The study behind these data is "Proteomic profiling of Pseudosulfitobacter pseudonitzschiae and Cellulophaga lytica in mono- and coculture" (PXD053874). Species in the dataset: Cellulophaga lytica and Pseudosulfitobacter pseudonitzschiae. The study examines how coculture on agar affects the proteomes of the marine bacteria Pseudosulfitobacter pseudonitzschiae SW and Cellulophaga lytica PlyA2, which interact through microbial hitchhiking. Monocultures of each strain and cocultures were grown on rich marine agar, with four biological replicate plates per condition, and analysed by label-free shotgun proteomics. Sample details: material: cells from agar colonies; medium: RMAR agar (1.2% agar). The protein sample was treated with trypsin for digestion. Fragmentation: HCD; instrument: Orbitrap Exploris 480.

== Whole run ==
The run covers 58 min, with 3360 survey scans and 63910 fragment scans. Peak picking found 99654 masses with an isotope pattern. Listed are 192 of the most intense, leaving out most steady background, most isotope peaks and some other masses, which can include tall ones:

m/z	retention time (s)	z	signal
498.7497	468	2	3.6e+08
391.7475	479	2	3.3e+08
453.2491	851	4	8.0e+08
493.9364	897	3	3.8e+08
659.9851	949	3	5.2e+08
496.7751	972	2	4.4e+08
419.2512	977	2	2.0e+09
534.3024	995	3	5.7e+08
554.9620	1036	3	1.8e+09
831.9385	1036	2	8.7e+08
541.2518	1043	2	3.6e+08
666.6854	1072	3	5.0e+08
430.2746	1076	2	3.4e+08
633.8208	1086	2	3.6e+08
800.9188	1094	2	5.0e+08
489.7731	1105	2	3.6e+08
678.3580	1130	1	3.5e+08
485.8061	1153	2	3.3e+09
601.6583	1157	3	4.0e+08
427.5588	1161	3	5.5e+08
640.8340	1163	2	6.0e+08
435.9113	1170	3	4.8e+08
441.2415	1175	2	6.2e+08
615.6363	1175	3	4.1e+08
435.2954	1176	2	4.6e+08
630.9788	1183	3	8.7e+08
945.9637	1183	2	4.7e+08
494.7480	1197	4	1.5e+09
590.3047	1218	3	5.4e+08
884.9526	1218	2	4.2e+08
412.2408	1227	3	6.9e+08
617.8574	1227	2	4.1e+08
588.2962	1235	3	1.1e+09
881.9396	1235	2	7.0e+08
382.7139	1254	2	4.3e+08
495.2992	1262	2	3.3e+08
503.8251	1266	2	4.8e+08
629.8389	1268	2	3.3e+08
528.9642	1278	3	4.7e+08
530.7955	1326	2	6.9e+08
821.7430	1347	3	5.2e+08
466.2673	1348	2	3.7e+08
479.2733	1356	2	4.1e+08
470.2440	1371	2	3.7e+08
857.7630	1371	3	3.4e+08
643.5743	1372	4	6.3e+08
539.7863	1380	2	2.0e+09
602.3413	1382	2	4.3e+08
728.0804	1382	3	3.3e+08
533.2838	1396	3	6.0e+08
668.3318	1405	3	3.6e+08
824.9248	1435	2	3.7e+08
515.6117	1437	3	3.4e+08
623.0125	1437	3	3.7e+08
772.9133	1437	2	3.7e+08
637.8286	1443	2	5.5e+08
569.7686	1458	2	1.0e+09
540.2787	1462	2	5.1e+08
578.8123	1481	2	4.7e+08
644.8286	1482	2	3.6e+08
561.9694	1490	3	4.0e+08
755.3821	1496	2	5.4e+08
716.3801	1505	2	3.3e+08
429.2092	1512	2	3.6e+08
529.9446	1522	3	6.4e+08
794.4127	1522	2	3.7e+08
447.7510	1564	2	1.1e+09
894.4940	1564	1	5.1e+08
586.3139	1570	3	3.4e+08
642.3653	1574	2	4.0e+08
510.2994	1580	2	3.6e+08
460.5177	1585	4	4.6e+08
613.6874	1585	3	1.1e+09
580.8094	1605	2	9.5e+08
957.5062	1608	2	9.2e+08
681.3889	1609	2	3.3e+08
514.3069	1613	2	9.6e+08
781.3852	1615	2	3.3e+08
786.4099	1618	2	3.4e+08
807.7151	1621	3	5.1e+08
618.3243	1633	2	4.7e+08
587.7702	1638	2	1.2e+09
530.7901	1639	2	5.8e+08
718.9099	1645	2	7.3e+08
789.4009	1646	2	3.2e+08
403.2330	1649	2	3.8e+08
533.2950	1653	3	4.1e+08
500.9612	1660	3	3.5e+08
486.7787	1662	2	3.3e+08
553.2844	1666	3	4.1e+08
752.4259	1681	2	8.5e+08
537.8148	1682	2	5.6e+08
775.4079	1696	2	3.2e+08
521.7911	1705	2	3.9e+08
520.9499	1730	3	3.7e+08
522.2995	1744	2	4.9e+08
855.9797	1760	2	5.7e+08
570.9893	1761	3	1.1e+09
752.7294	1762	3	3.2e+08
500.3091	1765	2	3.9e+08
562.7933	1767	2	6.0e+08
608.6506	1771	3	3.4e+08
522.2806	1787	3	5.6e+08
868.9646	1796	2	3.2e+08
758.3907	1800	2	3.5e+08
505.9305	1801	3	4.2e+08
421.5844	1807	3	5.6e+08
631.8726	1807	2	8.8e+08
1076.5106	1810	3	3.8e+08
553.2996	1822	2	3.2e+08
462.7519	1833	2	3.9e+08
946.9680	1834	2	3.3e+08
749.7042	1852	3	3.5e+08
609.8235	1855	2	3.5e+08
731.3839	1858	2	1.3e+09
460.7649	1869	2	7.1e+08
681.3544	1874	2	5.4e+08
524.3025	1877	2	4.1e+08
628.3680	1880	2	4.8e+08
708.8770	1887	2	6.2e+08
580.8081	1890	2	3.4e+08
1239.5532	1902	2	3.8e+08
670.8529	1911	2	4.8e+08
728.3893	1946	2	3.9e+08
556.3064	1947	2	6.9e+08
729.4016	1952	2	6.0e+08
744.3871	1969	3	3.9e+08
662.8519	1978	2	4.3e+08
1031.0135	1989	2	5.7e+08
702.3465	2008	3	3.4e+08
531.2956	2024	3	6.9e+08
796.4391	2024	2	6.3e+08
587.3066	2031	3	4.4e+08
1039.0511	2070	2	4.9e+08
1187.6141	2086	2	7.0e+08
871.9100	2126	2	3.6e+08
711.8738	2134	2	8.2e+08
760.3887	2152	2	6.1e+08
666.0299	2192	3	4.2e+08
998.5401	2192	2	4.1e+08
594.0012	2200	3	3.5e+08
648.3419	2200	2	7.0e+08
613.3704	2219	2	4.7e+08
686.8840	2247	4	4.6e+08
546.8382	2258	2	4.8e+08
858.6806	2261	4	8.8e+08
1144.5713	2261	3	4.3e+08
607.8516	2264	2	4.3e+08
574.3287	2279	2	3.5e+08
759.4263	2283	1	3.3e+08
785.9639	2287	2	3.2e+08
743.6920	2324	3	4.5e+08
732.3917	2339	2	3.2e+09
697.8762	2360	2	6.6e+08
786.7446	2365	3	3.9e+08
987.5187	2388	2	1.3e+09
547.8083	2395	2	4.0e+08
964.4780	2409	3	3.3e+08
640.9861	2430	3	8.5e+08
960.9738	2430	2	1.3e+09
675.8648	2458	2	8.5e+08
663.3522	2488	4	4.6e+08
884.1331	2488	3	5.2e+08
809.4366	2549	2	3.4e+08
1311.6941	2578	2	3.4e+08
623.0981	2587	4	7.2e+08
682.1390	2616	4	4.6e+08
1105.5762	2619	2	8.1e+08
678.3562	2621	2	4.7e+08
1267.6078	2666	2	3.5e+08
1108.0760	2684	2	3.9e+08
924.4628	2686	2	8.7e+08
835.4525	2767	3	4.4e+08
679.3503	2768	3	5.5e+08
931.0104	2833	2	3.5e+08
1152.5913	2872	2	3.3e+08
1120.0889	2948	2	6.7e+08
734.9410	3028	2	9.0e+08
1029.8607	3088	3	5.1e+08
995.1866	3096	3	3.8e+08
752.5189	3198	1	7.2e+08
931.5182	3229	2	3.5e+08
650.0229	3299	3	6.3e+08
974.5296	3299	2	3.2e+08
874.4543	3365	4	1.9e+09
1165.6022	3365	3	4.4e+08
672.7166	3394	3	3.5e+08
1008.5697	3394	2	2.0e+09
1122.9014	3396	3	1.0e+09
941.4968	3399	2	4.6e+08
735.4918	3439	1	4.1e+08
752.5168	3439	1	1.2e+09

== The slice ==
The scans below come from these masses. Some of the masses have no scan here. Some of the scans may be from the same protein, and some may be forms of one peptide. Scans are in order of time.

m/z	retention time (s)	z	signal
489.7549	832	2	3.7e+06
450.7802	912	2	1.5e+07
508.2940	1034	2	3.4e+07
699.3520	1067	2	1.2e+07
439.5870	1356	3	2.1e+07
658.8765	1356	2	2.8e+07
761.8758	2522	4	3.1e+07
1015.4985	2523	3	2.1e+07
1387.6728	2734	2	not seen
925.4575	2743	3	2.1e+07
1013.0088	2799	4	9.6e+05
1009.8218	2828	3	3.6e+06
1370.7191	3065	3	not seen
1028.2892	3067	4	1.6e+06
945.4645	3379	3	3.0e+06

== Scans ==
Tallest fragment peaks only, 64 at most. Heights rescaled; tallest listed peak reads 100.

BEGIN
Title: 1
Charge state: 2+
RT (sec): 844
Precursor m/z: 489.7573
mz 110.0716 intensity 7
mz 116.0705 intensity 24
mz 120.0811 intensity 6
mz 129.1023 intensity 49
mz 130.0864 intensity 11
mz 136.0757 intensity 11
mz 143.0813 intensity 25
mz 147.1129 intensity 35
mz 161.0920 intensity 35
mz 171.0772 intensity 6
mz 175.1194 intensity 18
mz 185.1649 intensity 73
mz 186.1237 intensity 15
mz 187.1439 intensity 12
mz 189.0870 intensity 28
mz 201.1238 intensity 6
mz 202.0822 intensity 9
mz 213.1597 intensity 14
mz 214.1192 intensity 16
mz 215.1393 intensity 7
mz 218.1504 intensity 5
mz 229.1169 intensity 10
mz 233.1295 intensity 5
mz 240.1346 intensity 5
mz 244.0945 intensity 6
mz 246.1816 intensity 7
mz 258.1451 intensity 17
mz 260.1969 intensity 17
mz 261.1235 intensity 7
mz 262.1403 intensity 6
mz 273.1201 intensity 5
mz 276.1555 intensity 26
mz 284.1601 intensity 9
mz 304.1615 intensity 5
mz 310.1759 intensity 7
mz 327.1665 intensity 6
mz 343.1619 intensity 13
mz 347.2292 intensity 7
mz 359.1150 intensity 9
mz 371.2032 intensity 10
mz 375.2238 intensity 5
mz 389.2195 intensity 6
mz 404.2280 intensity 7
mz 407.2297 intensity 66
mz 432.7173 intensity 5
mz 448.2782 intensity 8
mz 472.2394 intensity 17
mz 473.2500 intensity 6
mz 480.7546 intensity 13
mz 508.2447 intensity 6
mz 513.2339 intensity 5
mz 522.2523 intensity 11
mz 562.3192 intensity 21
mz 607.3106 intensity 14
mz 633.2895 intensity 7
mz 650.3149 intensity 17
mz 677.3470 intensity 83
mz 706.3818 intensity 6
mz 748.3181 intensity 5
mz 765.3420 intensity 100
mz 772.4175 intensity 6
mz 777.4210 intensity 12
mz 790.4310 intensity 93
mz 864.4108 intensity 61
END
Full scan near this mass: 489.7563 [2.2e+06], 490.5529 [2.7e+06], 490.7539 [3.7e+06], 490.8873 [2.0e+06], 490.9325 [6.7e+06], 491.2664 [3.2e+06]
Match: STLDNTSLK, probability 90%
Ion assignments:
y7	790.4310
y6	677.3470
y1-H2O	129.1023
y1	147.1129
a2	161.0920
b2	189.0870
y5	562.3192
y2	260.1969
int(LDN)	343.1619
precursor-H2O^2	480.7546
y1-NH3	130.0864
b3-H2O	284.1601
y4	448.2782
y3	347.2292
y7-H2O	772.4175
b2-H2O	171.0772
b5-H2O	513.2339

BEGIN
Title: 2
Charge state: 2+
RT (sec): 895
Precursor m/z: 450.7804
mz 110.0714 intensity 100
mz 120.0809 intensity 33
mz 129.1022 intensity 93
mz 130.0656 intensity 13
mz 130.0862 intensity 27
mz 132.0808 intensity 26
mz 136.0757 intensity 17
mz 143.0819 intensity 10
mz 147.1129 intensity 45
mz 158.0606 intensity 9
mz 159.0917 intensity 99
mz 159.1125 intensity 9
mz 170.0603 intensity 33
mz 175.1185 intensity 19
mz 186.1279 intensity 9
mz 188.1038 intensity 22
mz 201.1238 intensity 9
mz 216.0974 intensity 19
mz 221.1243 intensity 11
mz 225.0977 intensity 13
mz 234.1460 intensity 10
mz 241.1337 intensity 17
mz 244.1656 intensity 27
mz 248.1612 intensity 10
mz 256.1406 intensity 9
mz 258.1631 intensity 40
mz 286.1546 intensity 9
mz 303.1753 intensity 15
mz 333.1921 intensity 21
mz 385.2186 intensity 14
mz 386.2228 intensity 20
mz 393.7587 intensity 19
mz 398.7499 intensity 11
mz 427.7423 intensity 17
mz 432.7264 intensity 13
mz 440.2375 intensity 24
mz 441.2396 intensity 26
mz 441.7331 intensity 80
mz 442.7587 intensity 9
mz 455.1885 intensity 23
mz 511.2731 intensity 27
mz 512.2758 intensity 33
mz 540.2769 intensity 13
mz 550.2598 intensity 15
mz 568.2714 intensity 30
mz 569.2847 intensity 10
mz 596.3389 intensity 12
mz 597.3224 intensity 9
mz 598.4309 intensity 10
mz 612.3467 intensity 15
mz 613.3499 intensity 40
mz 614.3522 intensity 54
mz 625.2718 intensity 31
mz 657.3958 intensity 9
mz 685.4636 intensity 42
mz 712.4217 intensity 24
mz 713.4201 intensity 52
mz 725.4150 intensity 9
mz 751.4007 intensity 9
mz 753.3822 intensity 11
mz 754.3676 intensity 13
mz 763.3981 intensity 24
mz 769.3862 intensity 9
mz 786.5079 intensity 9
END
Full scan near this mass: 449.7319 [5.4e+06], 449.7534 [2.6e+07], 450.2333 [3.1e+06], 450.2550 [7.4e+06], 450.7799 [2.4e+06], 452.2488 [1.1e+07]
Match: NTSLKLPK, probability 70%
Ion assignments:
y1-H2O	129.1022
y1	147.1129
y6	685.4636
y1-NH3	130.0862
y2	244.1656
a2	188.1038
b2	216.0974
y7^2	393.7587
y5	598.4309
b6	657.3958
y7	786.5079

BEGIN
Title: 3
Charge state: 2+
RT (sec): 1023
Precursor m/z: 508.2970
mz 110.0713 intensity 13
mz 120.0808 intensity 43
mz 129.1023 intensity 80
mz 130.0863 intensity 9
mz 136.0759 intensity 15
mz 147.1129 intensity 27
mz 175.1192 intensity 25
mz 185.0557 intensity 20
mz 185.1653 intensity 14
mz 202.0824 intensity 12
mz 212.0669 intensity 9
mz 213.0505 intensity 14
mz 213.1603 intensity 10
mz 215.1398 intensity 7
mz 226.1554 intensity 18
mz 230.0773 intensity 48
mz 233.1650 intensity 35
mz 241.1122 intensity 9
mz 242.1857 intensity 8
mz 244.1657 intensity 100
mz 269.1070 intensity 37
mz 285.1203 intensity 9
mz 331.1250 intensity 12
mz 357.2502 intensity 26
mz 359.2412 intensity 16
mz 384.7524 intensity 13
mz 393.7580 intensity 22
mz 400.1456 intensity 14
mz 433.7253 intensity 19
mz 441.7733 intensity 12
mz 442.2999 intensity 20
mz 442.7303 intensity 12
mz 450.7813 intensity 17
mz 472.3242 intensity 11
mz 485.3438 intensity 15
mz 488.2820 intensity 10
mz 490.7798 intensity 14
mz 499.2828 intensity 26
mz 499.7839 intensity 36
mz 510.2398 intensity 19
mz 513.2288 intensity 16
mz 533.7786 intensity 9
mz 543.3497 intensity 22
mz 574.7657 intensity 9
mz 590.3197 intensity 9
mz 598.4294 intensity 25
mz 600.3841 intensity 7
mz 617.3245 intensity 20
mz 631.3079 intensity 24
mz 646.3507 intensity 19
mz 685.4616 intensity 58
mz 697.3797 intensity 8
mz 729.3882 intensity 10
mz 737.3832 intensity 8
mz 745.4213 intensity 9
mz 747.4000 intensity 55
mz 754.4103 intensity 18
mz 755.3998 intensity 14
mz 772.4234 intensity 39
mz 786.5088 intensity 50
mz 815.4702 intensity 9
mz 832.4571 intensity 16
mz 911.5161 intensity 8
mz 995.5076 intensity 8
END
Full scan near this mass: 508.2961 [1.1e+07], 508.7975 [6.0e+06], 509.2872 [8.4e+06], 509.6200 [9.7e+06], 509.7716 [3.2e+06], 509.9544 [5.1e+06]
Match: DNTSLKLPK, probability 90%
Ion assignments:
y2	244.1657
y1-H2O	129.1023
y6	685.4616
y7	786.5088
b2	230.0773
b7	772.4234
precursor-NH3^2	499.7839
y1	147.1129
y3	357.2502
precursor-H2O^2	499.2828
y5	598.4294
y7^2	393.7580
int(SLKL)	442.2999
y2-H2O	226.1554
b7-H2O	754.4103
y8^2	450.7813
b5-H2O	513.2288
y4	485.3438
b7-NH3	755.3998
b4-H2O	400.1456
b2-NH3	213.0505
y7-H2O^2	384.7524
b3	331.1250
a2	202.0824
y8-H2O^2	441.7733
y1-NH3	130.0863
b2-H2O	212.0669
int(LK)	242.1857

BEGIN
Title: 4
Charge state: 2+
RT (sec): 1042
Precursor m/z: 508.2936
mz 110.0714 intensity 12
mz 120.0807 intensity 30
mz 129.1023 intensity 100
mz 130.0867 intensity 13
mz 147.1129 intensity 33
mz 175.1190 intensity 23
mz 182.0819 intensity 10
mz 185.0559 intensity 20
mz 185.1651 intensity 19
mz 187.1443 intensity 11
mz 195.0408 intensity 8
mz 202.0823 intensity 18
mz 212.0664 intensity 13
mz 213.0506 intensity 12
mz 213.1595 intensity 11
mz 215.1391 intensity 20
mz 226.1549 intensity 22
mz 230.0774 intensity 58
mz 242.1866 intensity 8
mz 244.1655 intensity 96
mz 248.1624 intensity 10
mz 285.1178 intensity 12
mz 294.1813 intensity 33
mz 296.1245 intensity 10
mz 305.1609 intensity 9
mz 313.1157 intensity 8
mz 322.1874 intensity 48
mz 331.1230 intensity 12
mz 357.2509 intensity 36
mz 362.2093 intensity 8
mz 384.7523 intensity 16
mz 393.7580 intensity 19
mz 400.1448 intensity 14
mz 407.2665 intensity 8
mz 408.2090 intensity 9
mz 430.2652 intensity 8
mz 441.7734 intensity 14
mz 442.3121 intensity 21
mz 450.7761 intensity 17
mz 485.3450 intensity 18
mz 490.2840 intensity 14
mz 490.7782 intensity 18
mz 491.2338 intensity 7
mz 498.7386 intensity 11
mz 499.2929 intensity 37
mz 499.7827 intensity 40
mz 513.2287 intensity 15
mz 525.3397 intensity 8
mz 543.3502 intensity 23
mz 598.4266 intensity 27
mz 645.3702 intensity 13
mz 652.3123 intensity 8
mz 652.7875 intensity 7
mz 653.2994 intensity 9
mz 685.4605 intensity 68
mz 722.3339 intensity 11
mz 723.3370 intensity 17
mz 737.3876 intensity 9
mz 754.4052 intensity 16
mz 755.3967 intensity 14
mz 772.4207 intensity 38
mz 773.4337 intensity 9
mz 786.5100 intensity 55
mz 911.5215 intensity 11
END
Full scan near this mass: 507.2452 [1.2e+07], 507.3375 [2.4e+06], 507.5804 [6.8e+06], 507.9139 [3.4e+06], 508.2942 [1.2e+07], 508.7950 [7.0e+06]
The same precursor as scan 3 and at about the same time. Shared peaks include scan 3's y2, y3, y4, y5, y6, y7, y7^2 and y8^2.
Match: DNTSLKLPK, probability 99%
Ion assignments:
y1-H2O	129.1023
y2	244.1655
y6	685.4605
b2	230.0774
y7	786.5100
precursor-NH3^2	499.7827
b7	772.4207
precursor-H2O^2	499.2929
y3	357.2509
y1	147.1129
y5	598.4266
y2-H2O	226.1549
y7^2	393.7580
y4	485.3450
a2	202.0823
y8^2	450.7761
y7-H2O^2	384.7523
b7-H2O	754.4052
b5-H2O	513.2287
b4-H2O	400.1448
y8-H2O^2	441.7734
b7-NH3	755.3967
b2-H2O	212.0664
y1-NH3	130.0867
b3	331.1230
b2-NH3	213.0506
int(LK)	242.1866
b3-H2O	313.1157
int(TSLK)	430.2652

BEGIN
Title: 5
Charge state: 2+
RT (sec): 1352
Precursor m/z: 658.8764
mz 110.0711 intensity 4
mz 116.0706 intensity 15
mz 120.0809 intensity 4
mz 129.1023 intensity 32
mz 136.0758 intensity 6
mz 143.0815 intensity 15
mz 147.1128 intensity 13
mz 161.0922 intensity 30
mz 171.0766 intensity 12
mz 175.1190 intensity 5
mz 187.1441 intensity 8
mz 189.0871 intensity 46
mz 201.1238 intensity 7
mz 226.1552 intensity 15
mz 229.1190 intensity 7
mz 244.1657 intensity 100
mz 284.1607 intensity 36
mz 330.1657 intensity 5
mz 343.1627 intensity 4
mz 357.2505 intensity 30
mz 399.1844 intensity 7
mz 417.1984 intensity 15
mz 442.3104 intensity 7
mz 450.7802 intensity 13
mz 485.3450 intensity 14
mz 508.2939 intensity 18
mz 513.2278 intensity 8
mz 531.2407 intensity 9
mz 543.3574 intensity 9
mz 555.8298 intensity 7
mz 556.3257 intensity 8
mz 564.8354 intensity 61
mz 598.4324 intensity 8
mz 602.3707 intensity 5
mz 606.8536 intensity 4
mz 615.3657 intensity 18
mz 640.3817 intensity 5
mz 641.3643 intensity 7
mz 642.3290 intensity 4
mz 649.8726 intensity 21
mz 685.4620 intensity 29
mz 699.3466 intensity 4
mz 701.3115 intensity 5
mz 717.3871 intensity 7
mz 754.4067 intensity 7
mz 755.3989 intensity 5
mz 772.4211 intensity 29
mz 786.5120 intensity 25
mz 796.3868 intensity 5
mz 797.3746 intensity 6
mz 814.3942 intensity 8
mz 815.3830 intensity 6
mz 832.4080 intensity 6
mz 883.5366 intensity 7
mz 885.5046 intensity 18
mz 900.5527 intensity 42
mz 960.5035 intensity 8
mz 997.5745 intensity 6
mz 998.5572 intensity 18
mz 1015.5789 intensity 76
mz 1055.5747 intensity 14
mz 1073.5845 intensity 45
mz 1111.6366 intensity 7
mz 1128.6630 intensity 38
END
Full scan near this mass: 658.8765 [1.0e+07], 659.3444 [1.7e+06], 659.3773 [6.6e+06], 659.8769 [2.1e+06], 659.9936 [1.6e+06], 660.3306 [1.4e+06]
Against scan 3, the neutral mass is about 301.16 Da heavier. Recurring here: that scan's y1, y2, y3, y4, y5, y6, y7 and y8^2. Shifted by that mass: that scan's b2 to 531.2407 (b5 here), b7 to 1073.5845 (b10 here).
Match: STLDNTSLKLPK, probability 99%
Ion assignments:
y2	244.1657
y9	1015.5789
y10^2	564.8354
b2	189.0871
b10	1073.5845
y8	900.5527
y10	1128.6630
b3-H2O	284.1607
y1-H2O	129.1023
y3	357.2505
a2	161.0922
y6	685.4620
y7	786.5120
precursor-H2O^2	649.8726
y9^2	508.2939
y11^2	615.3657
y9-NH3	998.5572
y2-H2O	226.1552
b4	417.1984
b10-H2O	1055.5747
y4	485.3450
y1	147.1128
y8^2	450.7802
b2-H2O	171.0766
b5	531.2407
b5-H2O	513.2278
y5	598.4324
y10-NH3^2	556.3257
b8-H2O	814.3942
b9	960.5035
y10-H2O^2	555.8298
y10-NH3	1111.6366
int(LD)	229.1190
int(SL)	201.1238
b4-H2O	399.1844
b8	832.4080
b8-NH3	815.3830
y9-H2O	997.5745
b7-H2O	701.3115
int(TLD)	330.1657
int(LDN)	343.1627

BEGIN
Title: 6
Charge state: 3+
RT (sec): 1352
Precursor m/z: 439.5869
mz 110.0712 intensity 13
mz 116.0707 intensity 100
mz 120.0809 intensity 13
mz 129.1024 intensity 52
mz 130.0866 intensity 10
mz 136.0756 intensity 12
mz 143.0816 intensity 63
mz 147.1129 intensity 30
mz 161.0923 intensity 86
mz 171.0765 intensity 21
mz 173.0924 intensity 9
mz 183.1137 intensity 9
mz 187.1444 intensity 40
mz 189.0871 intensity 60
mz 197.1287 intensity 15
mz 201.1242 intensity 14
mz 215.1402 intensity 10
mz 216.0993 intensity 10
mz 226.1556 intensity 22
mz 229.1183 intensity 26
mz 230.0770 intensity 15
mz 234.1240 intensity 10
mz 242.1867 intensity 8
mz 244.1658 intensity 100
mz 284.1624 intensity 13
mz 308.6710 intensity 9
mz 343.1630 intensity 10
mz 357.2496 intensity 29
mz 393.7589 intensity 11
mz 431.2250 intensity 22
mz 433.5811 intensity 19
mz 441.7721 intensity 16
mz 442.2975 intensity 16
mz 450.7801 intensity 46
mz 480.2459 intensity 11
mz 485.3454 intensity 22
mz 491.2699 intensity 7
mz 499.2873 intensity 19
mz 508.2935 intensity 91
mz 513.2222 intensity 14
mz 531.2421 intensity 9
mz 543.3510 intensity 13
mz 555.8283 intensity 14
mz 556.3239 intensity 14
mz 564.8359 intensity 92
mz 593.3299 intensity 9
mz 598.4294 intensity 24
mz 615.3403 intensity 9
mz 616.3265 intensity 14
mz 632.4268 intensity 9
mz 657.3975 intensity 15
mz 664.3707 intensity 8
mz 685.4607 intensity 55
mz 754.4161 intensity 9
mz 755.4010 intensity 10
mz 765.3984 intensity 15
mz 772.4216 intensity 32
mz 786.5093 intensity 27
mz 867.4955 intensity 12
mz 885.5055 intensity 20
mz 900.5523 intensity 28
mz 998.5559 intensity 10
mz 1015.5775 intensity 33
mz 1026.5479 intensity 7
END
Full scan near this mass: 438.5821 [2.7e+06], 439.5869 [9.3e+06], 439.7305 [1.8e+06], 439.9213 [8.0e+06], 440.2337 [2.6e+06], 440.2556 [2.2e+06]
The same neutral mass as scan 5, in a different charge state and at about the same time. The peaks in common include scan 5's y5, y6, y7, y8, y8^2, y9, y9^2 and y10^2.
Match: STLDNTSLKLPK, probability 99%
Ion assignments:
y2	244.1658
y10^2	564.8359
y9^2	508.2935
a2	161.0923
b2	189.0871
y6	685.4607
y1-H2O	129.1024
y8^2	450.7801
int(TL-CO)	187.1444
y9	1015.5775
y1	147.1129
y3	357.2496
y8	900.5523
y7	786.5093
int(LD)	229.1183
y5	598.4294
y4	485.3454
y2-H2O	226.1556
b2-H2O	171.0765
precursor-H2O^3	433.5811
y9-H2O^2	499.2873
y8-H2O^2	441.7721
int(DN)	230.0770
int(TL-H2O)	197.1287
int(SL)	201.1242
y10-NH3^2	556.3239
y10-H2O^2	555.8283
b3-H2O	284.1624
y7^2	393.7589
int(NT)	216.0993
int(LDN)	343.1630
y1-NH3	130.0866
y9-NH3	998.5559
int(TL)	215.1402
int(SL-H2O)	183.1137
b5	531.2421
int(LK)	242.1867

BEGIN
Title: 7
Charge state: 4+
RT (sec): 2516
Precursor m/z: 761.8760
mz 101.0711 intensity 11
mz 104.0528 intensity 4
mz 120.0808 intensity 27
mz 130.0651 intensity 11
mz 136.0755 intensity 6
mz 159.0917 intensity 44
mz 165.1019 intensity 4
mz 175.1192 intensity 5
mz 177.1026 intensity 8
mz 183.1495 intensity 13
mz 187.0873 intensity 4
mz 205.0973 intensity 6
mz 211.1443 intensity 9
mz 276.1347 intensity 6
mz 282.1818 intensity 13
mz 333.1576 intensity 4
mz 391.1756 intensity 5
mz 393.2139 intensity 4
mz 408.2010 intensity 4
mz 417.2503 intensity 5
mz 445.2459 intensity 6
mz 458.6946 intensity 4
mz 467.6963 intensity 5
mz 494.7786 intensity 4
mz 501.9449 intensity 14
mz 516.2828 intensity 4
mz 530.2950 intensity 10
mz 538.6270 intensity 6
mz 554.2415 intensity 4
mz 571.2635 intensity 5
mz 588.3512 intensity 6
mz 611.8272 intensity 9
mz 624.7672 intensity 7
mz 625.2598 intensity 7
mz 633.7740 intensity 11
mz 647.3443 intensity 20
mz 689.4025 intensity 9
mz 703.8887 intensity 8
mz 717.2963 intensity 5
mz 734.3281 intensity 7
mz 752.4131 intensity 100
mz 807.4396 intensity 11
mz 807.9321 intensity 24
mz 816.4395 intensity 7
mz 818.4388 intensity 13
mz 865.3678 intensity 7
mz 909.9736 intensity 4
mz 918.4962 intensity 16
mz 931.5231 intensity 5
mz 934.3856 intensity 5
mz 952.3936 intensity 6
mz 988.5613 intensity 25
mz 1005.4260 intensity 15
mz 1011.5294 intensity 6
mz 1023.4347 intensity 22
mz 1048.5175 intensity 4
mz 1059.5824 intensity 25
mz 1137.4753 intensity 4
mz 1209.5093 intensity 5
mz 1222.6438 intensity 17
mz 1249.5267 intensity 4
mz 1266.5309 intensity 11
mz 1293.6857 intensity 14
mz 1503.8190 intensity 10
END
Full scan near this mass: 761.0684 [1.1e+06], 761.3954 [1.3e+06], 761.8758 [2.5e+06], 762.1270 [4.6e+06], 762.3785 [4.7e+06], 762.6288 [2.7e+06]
Match: QAAHYYMSAWGFQPLAYAGLETGLKDR, probability 99%
Ion assignments:
y14^2	752.4131
Imm-W	159.0917
Imm-F	120.0808
y10	1059.5824
y15-NH3^2	807.9321
b9	1023.4347
y12^2	647.3443
y11	1222.6438
y17^2	918.4962
b9-H2O	1005.4260
y14^3	501.9449
y12	1293.6857
int(PLA)	282.1818
int(PL-CO)	183.1495
y7	818.4388
a1	101.0711
y15-H2O^2	807.4396
b11	1266.5309
b11^2	633.7740
y14	1503.8190
y10^2	530.2950
y6	689.4025
y11^2	611.8272
int(PL)	211.1443
y13^2	703.8887
int(GF-CO)	177.1026
b7	865.3678
y15^2	816.4395
b11-NH3^2	625.2598
b11-H2O^2	624.7672
b6	734.3281
int(FQ)	276.1347
int(PLAY)	445.2459
y18^2	1011.5294
Imm-Y	136.0755
int(GF)	205.0973
y5	588.3512
b8	952.3936
y1	175.1192
b4-NH3	391.1756
b6-NH3	717.2963
b5	571.2635
y8	931.5231
b10	1209.5093
b8-H2O^2	467.6963
b8-H2O	934.3856
int(PLAYA)	516.2828
y17-NH3^2	909.9736
int(GFQ)	333.1576
b4	408.2010
y9^2	494.7786
Imm-M	104.0528
b5-NH3	554.2415

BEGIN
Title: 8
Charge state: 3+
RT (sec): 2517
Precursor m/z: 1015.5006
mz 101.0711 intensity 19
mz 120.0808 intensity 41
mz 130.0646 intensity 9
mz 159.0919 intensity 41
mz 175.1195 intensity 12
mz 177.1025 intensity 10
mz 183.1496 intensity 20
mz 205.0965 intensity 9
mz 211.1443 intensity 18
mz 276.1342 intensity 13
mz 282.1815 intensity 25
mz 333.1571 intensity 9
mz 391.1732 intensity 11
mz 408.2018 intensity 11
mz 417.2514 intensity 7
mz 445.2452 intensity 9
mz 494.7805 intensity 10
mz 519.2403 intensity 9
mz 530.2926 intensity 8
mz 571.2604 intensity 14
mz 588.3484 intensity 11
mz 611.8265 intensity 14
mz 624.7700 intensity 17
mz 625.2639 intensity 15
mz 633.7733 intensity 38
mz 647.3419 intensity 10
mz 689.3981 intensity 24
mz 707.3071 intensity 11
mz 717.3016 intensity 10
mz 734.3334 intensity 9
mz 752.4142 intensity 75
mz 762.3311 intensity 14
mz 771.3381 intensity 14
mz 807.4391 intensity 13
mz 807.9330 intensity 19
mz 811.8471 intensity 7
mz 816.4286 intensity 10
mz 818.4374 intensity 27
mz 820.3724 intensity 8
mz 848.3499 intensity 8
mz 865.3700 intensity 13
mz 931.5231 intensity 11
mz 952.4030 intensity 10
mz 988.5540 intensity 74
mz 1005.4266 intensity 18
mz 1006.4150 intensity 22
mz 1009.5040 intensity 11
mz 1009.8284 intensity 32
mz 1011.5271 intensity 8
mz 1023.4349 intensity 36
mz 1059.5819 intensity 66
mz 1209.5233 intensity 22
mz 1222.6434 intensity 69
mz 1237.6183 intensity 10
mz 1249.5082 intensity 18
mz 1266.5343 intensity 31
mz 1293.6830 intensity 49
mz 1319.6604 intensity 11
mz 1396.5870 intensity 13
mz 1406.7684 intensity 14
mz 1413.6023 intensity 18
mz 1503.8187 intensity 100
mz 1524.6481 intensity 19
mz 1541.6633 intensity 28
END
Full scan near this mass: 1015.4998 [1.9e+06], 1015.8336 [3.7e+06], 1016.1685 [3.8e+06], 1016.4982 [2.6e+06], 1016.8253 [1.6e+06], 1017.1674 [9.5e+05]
Same neutral mass as scan 7, at another charge and at about the same time. Shared peaks include that scan's y10^2, y11, y11^2, y12, y12^2, y14, y14^2 and y18^2.
Match: QAAHYYMSAWGFQPLAYAGLETGLKDR, probability 99%
Ion assignments:
y14	1503.8187
y14^2	752.4142
y9	988.5540
y11	1222.6434
y10	1059.5819
y12	1293.6830
Imm-W	159.0919
Imm-F	120.0808
b11^2	633.7733
b9	1023.4349
precursor-NH3^3	1009.8284
b11	1266.5343
b13	1541.6633
y7	818.4374
int(PLA)	282.1815
y6	689.3981
b9-NH3	1006.4150
b10	1209.5233
int(PL-CO)	183.1496
a1	101.0711
y15-NH3^2	807.9330
b13-NH3	1524.6481
int(PL)	211.1443
b9-H2O	1005.4266
b11-NH3	1249.5082
b12	1413.6023
b11-H2O^2	624.7700
b11-NH3^2	625.2639
b13-H2O^2	762.3311
y13	1406.7684
y11^2	611.8265
b13^2	771.3381
b5	571.2604
int(FQ)	276.1342
b12-NH3	1396.5870
y15-H2O^2	807.4391
b7	865.3700
y1	175.1195
b4	408.2018
b4-NH3	391.1732
b12^2	707.3071
y5	588.3484
precursor-H2O^3	1009.5040
y8	931.5231
int(GF-CO)	177.1025
y22^2	1237.6183
y12^2	647.3419
b8	952.4030
y9^2	494.7805
b6-NH3	717.3016
int(GF)	205.0965
int(GFQ)	333.1571
int(WGFQ)	519.2403
b6	734.3334
int(PLAY)	445.2452
y10^2	530.2926
y18^2	1011.5271
b7-NH3	848.3499

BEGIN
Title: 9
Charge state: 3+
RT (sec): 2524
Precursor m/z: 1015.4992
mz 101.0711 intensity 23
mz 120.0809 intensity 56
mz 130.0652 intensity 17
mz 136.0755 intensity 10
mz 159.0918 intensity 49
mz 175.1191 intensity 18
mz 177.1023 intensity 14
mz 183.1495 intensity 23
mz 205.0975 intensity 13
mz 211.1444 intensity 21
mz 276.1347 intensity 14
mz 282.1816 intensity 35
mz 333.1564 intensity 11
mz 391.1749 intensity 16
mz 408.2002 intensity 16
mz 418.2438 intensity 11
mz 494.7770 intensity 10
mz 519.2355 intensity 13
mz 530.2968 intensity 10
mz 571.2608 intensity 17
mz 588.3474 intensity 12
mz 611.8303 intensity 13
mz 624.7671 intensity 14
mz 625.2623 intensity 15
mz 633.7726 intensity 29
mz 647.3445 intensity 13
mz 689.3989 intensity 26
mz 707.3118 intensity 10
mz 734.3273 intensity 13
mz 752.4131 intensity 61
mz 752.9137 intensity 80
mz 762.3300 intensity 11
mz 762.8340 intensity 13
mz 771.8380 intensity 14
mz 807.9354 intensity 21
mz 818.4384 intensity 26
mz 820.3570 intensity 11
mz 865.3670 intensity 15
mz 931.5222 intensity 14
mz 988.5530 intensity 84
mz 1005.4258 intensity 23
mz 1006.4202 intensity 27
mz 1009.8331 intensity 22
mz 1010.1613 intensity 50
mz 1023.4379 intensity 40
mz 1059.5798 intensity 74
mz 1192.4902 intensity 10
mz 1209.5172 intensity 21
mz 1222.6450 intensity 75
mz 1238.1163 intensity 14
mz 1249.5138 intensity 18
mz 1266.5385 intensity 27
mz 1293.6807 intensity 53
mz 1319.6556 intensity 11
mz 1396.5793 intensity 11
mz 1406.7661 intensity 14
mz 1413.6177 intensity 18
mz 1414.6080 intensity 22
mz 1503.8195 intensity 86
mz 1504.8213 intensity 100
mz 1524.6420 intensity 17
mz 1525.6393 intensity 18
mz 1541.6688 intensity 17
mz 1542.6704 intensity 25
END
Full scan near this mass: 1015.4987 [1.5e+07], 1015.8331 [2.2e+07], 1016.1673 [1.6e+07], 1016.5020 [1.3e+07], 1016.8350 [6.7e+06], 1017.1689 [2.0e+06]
Same neutral mass as scan 7, in a different charge state and at about the same time. Recurring here: that scan's y10, y10^2, y11, y11^2, y12, y12^2, y14 and y14^2.
Match: QAAHYYMSAWGFQPLAYAGLETGLKDR, probability 99%
Ion assignments:
y14 isotope	1504.8213
y14	1503.8195
y9	988.5530
y14^2 isotope	752.9137
y11	1222.6450
y10	1059.5798
y14^2	752.4131
Imm-F	120.0809
y12	1293.6807
Imm-W	159.0918
b9	1023.4379
int(PLA)	282.1816
b11^2	633.7726
b11	1266.5385
b9-NH3	1006.4202
y7	818.4384
y6	689.3989
b13 isotope	1542.6704
a1	101.0711
int(PL-CO)	183.1495
b9-H2O	1005.4258
y15-NH3^2	807.9354
int(PL)	211.1444
b10	1209.5172
b11-NH3	1249.5138
y1	175.1191
b13-NH3 isotope	1525.6393
b12	1413.6177
b13-NH3	1524.6420
b5	571.2608
b13	1541.6688
b4	408.2002
b4-NH3	391.1749
b11-NH3^2	625.2623
b7	865.3670
y8	931.5222
b11-H2O^2	624.7671
int(FQ)	276.1347
y13	1406.7661
int(GF-CO)	177.1023
b13-H2O^2 isotope	762.8340
int(GF)	205.0975
y12^2	647.3445
y11^2	611.8303
int(WGFQ)	519.2355
b6	734.3273
y5	588.3474
int(GFQ)	333.1564
b12-NH3	1396.5793
y3	418.2438
b13-H2O^2	762.3300
Imm-Y	136.0755
b10-NH3	1192.4902
b12^2	707.3118
y10^2	530.2968
y9^2	494.7770

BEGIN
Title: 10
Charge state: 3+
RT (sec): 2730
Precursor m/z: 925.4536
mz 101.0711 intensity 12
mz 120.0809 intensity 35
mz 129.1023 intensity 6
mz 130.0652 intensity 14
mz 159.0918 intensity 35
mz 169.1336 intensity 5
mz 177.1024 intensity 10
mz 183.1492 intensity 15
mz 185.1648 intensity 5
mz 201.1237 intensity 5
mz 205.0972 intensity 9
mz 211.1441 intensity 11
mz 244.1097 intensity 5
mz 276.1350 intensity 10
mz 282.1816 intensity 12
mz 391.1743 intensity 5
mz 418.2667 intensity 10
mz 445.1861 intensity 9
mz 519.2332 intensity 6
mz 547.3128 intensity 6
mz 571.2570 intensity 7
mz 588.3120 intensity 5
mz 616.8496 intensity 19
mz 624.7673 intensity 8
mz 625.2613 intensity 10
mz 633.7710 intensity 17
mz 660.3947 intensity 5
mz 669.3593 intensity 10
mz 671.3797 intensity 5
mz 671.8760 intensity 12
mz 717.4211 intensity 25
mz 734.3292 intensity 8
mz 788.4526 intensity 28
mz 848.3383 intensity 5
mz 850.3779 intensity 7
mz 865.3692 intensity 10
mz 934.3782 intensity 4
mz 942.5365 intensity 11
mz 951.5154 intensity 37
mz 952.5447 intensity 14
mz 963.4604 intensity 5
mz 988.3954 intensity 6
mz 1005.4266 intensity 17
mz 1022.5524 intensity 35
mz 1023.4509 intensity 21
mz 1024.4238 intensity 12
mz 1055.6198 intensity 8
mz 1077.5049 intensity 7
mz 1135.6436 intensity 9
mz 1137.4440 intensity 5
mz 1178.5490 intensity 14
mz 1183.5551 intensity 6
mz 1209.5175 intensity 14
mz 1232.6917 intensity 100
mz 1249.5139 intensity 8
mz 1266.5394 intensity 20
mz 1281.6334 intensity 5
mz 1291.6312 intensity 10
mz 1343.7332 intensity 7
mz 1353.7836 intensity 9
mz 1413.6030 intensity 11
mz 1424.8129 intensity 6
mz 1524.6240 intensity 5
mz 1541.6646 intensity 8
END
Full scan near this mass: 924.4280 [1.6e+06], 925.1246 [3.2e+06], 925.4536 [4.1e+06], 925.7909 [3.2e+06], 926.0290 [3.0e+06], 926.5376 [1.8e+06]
Match: QAAHYYMSAWGFQPLAYAGLETGLK isolated at M+1, probability 99%
Ion assignments:
y12	1232.6917
y9	951.5154
Imm-W	159.0918
Imm-F	120.0809
y10	1022.5524
y8	788.4526
y7	717.4211
b11	1266.5394
y12^2	616.8496
b11^2	633.7710
b9-H2O	1005.4266
int(PL-CO)	183.1492
b21^2	1178.5490
b10	1209.5175
y13-H2O^2	671.8760
a1	101.0711
int(PLA)	282.1816
b12	1413.6030
int(PL)	211.1441
b7	865.3692
int(GF-CO)	177.1024
int(FQ)	276.1350
y4	418.2667
b11-NH3^2	625.2613
y11	1135.6436
int(GF)	205.0972
b6	734.3292
b13	1541.6646
b11-H2O^2	624.7673
b11-NH3	1249.5139
y13-NH3	1343.7332
y1-H2O	129.1023
int(WGFQ)	519.2332
y5	547.3128
y4-NH3^2	201.1237
b4-NH3	391.1743
int(WG)	244.1097
y6	660.3947
b7-NH3	848.3383

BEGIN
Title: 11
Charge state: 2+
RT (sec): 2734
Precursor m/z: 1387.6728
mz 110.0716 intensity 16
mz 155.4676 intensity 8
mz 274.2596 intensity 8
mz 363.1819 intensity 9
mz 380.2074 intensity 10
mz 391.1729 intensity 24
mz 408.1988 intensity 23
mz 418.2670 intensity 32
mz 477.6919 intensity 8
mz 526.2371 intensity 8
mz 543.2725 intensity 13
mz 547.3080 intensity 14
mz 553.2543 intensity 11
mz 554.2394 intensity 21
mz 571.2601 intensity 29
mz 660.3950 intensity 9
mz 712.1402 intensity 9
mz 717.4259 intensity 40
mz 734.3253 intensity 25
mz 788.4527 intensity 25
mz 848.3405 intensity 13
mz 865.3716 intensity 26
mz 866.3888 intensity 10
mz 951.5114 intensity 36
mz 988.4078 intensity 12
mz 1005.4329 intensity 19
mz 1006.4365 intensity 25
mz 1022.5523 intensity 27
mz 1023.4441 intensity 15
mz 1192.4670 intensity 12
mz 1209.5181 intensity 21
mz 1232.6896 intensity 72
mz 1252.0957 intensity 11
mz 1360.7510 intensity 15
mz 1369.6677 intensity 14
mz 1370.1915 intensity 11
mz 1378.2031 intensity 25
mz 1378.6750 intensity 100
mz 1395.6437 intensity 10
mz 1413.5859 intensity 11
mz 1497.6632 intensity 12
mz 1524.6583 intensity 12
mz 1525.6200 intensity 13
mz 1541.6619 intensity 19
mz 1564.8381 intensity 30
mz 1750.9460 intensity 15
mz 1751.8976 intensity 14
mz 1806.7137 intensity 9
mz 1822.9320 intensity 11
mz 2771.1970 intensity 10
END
Match: QAAHYYMSAWGFQPLAYAGLETGLK isolated at M+1, probability 90%
Ion assignments:
precursor-NH3^2	1378.6750
y12	1232.6896
y9	951.5114
y4	418.2670
y15	1564.8381
b5	571.2601
y10	1022.5523
b7	865.3716
y8	788.4527
b9-H2O isotope	1006.4365
b6	734.3253
b4-NH3	391.1729
b4	408.1988
b5-NH3	554.2394
b10	1209.5181
b9-H2O	1005.4329
b13	1541.6619
Imm-H	110.0716
b9	1023.4441
y13	1360.7510
y5	547.3080
b7-NH3	848.3405
b5-H2O	553.2543
y22^2	1252.0957
a4	380.2074
y6	660.3950

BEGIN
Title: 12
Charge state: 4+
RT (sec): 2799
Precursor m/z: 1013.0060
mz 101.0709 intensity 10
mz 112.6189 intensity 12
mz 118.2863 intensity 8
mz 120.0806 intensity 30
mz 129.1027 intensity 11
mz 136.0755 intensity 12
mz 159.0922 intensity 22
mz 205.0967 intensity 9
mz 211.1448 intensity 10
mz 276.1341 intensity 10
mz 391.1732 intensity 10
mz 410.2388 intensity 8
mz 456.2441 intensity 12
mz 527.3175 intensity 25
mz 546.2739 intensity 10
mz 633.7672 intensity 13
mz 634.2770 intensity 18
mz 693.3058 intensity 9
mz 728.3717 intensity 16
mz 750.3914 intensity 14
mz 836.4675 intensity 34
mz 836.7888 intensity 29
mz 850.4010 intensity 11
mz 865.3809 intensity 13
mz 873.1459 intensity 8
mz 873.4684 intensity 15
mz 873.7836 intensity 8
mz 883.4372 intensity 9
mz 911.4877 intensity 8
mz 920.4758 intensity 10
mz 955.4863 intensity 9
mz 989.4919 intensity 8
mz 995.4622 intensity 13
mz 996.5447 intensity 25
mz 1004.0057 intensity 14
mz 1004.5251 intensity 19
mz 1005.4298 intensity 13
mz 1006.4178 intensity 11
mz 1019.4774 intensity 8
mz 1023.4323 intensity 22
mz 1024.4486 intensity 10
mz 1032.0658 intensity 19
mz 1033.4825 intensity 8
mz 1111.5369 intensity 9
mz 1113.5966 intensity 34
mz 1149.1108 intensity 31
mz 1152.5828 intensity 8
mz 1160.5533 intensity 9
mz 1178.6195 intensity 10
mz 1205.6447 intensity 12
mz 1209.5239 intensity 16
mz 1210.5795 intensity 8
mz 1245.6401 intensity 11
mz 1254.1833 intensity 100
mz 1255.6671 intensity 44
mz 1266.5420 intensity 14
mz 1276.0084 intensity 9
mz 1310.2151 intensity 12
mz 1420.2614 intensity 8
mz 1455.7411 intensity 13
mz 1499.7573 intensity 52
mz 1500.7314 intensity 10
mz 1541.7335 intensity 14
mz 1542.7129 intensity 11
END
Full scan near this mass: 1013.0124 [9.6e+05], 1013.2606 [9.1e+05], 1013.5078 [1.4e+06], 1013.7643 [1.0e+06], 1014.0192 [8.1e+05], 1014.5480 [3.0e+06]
Match: QAAHYYMSAWGFQPLAYAGLETGLKDRVSYVIEQGK isolated at M+1, probability 75% or QAAHYYMSAWGFQ[Deamidated]PLAYAGLETGLKDRVSYVIEQGK, probability 10%
Ion assignments, assuming the first:
y23^2	1254.1833
y7	836.4675
y20^2	1113.5966
y21^2	1149.1108
Imm-F	120.0806
y18^2	996.5447
b9	1023.4323
Imm-W	159.0922
y9-H2O	1004.5251
y19^2	1032.0658
b10	1209.5239
b11	1266.5420
b7	865.3809
b11^2	633.7672
b9-H2O	1005.4298
y22^2	1205.6447
Imm-Y	136.0755
y1-H2O	129.1027
b9-NH3	1006.4178
int(PL)	211.1448
int(FQ)	276.1341
a1	101.0709
b4-NH3	391.1732
int(GF)	205.0967
int(QPLA)	410.2388
y16^2	911.4877
y26^2	1420.2614

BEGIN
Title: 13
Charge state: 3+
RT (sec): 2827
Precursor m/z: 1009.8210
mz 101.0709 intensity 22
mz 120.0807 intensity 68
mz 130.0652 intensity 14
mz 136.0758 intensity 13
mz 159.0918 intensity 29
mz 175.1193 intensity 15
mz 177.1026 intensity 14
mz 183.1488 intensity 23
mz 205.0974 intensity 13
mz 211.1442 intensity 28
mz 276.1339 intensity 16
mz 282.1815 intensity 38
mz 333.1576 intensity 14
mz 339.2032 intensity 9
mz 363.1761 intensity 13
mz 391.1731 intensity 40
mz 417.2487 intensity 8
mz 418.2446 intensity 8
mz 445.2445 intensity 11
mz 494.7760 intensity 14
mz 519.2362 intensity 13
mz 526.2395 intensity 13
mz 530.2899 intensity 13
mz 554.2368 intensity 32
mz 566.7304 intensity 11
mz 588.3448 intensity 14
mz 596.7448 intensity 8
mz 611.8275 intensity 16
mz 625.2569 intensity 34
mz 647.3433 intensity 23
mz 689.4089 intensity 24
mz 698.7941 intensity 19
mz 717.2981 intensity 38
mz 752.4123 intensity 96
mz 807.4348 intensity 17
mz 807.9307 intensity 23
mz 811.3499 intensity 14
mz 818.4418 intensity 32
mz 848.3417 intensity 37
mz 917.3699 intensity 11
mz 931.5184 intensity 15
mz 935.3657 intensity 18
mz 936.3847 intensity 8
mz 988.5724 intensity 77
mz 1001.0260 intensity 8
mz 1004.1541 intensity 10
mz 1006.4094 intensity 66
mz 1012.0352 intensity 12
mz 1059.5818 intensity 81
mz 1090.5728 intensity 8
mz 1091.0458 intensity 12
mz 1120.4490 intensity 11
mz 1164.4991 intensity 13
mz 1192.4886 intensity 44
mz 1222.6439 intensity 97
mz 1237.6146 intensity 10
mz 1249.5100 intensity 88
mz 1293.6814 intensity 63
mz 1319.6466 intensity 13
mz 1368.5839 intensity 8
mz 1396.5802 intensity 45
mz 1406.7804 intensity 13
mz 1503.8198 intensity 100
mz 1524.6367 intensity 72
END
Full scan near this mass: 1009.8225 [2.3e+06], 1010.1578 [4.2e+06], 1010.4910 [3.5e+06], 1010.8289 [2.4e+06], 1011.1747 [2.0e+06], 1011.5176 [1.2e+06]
Relative to scan 7, this peptide measures about 17.03 Da lighter. Shared peaks include scan 7's y10, y10^2, y11, y11^2, y12, y12^2, y14 and y14^2. Shifted by that mass: scan 7's b4 to 391.1731, b5 to 554.2368, b6 to 717.2981, b7 to 848.3417, b8 to 935.3657.
Match: [Gln->pyro-Glu]-QAAHYYMSAWGFQPLAYAGLETGLKDR, probability 99%
Ion assignments:
y14	1503.8198
y11	1222.6439
y14^2	752.4123
b11	1249.5100
y10	1059.5818
b13	1524.6367
Imm-F	120.0807
b9	1006.4094
y12	1293.6814
b12	1396.5802
b10	1192.4886
b4	391.1731
int(PLA)	282.1815
b6	717.2981
b7	848.3417
b11^2	625.2569
y7	818.4418
b5	554.2368
Imm-W	159.0918
int(PL)	211.1442
y15-NH3^2	807.9307
int(PL-CO)	183.1488
y12^2	647.3433
Imm-Q	101.0709
b12^2	698.7941
b8	935.3657
y15-H2O^2	807.4348
y11^2	611.8275
int(FQ)	276.1339
y1	175.1193
y8	931.5184
y5	588.3448
y9^2	494.7760
int(GF-CO)	177.1026
b14^2	811.3499
int(GFQ)	333.1576
y10^2	530.2899
int(GF)	205.0974
a4	363.1761
Imm-Y	136.0758
int(WGFQ)	519.2362
a10	1164.4991
a5	526.2395
int(PLAY)	445.2445
b8-H2O	917.3699
y22^2	1237.6146
precursor-NH3^3	1004.1541
int(QPL)	339.2032
b10^2	596.7448
y3	418.2446
a12	1368.5839

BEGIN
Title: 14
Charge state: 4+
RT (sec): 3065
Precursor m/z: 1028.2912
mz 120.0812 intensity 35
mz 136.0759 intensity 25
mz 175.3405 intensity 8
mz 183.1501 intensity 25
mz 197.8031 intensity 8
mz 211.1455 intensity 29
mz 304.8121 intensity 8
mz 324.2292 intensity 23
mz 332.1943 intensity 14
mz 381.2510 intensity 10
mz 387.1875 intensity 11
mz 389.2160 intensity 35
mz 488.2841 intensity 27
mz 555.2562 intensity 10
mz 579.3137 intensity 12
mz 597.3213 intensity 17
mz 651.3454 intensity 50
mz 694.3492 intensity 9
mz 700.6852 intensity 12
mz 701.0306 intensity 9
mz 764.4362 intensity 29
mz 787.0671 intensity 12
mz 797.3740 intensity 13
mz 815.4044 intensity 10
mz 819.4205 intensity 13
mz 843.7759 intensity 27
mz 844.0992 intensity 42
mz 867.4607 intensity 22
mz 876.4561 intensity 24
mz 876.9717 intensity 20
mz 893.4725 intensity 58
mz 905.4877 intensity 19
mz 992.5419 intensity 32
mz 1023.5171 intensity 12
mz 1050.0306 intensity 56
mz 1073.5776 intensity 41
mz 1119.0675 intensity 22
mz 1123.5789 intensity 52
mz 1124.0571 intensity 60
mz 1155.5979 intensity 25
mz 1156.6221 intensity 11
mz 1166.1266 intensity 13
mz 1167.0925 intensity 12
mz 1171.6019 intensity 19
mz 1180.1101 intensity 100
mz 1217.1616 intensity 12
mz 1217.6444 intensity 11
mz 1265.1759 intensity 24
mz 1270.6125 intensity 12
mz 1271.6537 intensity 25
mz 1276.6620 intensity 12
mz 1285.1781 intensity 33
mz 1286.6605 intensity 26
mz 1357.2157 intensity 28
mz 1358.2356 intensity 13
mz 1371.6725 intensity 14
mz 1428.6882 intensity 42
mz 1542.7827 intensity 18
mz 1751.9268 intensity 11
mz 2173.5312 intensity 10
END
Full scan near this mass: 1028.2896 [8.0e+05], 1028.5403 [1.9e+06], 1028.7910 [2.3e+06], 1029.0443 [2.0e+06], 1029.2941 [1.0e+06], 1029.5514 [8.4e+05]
Match: STLDNTSLKLPKENLEAEDFLPLLGTDYVELYVGNAK, probability 90%
Ion assignments:
b21^2	1180.1101
y8	893.4725
b19^2	1050.0306
b20^2	1123.5789
y6	651.3454
y13	1428.6882
b10	1073.5776
y4	389.2160
Imm-F	120.0812
b23^2	1285.1781
y9	992.5419
y7	764.4362
int(LP)	211.1455
y5	488.2841
Imm-Y	136.0759
int(LP-CO)	183.1501
y10	1155.5979
y16^2	876.4561
int(LPL)	324.2292
y16-H2O^2	867.4607
b21-NH3^2	1171.6019
int(PLLGTD)	597.3213
y3	332.1943
y12	1371.6725
b22^3	819.4205
y11	1270.6125
b21^3	787.0671
b23-NH3^2	1276.6620
y16	1751.9268
int(LGTD)	387.1875
int(PLLG)	381.2510

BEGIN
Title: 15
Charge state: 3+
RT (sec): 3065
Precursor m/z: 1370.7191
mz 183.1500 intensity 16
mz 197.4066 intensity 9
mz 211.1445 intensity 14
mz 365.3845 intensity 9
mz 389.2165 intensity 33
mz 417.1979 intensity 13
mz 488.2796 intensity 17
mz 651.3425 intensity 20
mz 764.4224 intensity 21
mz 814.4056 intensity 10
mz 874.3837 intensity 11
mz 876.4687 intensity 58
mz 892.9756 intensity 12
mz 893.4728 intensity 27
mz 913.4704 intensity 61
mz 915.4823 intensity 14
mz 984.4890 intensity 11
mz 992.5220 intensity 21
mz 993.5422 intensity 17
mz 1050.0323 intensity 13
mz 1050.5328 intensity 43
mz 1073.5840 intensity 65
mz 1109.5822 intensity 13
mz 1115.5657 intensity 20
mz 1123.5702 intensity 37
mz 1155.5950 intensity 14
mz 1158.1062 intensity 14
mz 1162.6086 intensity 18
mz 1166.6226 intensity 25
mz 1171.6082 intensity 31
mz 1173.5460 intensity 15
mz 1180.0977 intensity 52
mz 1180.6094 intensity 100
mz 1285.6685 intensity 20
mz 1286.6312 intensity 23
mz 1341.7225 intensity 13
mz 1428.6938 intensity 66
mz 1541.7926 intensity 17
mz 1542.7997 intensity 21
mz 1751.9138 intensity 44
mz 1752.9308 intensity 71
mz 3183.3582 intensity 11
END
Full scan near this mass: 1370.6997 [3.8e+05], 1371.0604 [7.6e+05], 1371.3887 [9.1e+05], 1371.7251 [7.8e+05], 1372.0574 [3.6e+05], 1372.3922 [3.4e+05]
Same neutral mass as scan 14, at another charge and at about the same time. Shared peaks include scan 14's y6, y7, y8, y9, y10, y13, y16 and y16^2.
Match: STLDNTSLKLPKENLEAEDFLPLLGTDYVELYVGNAK, probability 90%
Ion assignments:
b21^2 isotope	1180.6094
y16 isotope	1752.9308
y13	1428.6938
b10	1073.5840
y16^2	876.4687
b21^2	1180.0977
y16	1751.9138
b20^2	1123.5702
y4	389.2165
b21-NH3^2	1171.6082
y8	893.4728
y9	992.5220
b14 isotope	1542.7997
y7	764.4224
y6	651.3425
y5	488.2796
b14	1541.7926
int(LP-CO)	183.1500
y10	1155.5950
int(LP)	211.1445
b19^2	1050.0323
b24^2	1341.7225
b4	417.1979
b8-H2O	814.4056

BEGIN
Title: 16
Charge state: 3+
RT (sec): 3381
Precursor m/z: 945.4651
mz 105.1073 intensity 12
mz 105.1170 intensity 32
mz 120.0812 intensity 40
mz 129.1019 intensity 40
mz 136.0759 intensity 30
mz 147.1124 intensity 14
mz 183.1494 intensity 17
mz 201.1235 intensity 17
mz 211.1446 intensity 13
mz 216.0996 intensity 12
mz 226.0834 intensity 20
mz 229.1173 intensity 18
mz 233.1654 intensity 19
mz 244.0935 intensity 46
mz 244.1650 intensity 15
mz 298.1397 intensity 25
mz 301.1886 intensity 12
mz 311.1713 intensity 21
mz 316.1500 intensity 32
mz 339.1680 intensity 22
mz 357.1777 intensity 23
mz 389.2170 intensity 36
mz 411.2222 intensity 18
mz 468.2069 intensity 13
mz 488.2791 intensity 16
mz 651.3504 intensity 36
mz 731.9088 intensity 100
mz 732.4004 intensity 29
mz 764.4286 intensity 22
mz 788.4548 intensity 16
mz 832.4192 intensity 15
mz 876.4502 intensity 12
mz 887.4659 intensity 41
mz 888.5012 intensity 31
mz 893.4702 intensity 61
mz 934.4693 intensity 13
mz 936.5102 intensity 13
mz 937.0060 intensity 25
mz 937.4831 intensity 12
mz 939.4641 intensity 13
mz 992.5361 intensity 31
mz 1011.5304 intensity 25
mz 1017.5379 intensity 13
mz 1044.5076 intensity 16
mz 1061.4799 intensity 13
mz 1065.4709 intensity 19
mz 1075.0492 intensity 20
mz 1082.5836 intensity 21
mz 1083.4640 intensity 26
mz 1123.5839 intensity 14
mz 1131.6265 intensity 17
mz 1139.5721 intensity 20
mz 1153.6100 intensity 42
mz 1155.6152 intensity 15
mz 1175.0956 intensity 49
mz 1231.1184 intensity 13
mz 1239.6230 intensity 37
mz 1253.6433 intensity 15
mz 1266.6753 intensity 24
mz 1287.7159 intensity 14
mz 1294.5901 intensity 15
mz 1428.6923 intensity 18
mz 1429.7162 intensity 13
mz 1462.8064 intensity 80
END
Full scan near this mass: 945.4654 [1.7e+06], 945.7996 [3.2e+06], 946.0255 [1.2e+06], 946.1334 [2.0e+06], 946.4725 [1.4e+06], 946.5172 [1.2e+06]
Compared with scan 15, the neutral mass is about 1275.76 Da lighter. Recurring here: that scan's y4, y5, y6, y7, y8, y9 and y10.
Match: ENLEAEDFLPLLGTDYVELYVGNAK, carrying a sodium ion in place of a proton (+21.982 Da) at an undetermined site, probability 90%
Ion assignments:
y8	893.4702
y21^2	1175.0956
b2	244.0935
y16^2	887.4659
Imm-F	120.0812
y1-H2O	129.1019
y22^2	1239.6230
y6	651.3504
y4	389.2170
y9	992.5361
Imm-Y	136.0759
b3	357.1777
y7	764.4286
b3-H2O	339.1680
y20^2	1139.5721
b2-H2O	226.0834
y19^2	1075.0492
int(VE)	229.1173
int(LP-CO)	183.1494
y2-NH3	201.1235
y5	488.2791
y10	1155.6152
y1	147.1124
b4-H2O	468.2069
y18^2	1017.5379
b9	1061.4799
int(LP)	211.1446
precursor-H2O^3	939.4641
y8-NH3	876.4502
a2	216.0996

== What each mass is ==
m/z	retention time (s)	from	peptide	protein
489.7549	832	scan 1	STLDNTSLK	4-hydroxyphenylpyruvate dioxygenase (F0REV1)
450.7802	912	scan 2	NTSLKLPK (uncertain)	4-hydroxyphenylpyruvate dioxygenase (F0REV1), if the peptide is right
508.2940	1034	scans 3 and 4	DNTSLKLPK	4-hydroxyphenylpyruvate dioxygenase (F0REV1)
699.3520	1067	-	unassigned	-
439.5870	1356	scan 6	STLDNTSLKLPK	4-hydroxyphenylpyruvate dioxygenase (F0REV1)
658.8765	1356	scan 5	STLDNTSLKLPK	4-hydroxyphenylpyruvate dioxygenase (F0REV1)
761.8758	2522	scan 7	QAAHYYMSAWGFQPLAYAGLETGLKDR	4-hydroxyphenylpyruvate dioxygenase (F0REV1)
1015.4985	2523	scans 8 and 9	QAAHYYMSAWGFQPLAYAGLETGLKDR	4-hydroxyphenylpyruvate dioxygenase (F0REV1)
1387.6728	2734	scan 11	QAAHYYMSAWGFQPLAYAGLETGLK isolated at M+1	4-hydroxyphenylpyruvate dioxygenase (F0REV1)
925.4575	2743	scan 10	QAAHYYMSAWGFQPLAYAGLETGLK isolated at M+1	4-hydroxyphenylpyruvate dioxygenase (F0REV1)
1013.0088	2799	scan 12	QAAHYYMSAWGFQPLAYAGLETGLKDRVSYVIEQGK isolated at M+1 (uncertain)	4-hydroxyphenylpyruvate dioxygenase (F0REV1)
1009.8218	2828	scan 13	[Gln->pyro-Glu]-QAAHYYMSAWGFQPLAYAGLETGLKDR	4-hydroxyphenylpyruvate dioxygenase (F0REV1)
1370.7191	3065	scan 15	STLDNTSLKLPKENLEAEDFLPLLGTDYVELYVGNAK	4-hydroxyphenylpyruvate dioxygenase (F0REV1)
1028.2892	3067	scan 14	STLDNTSLKLPKENLEAEDFLPLLGTDYVELYVGNAK	4-hydroxyphenylpyruvate dioxygenase (F0REV1)
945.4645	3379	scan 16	ENLEAEDFLPLLGTDYVELYVGNAK with a sodium ion in place of a proton (+21.982 Da); the site is not settled	4-hydroxyphenylpyruvate dioxygenase (F0REV1)

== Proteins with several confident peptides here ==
- Scans 1, 3, 4, 5, 6, 7, 8, 9, 10, 11, 12, 13, 14, 15 and 16: 8 peptides of 4-hydroxyphenylpyruvate dioxygenase (Celly_1077, F0REV1). These scans cover residues 2-74 of its 380 residues. Scan 2 may belong here too.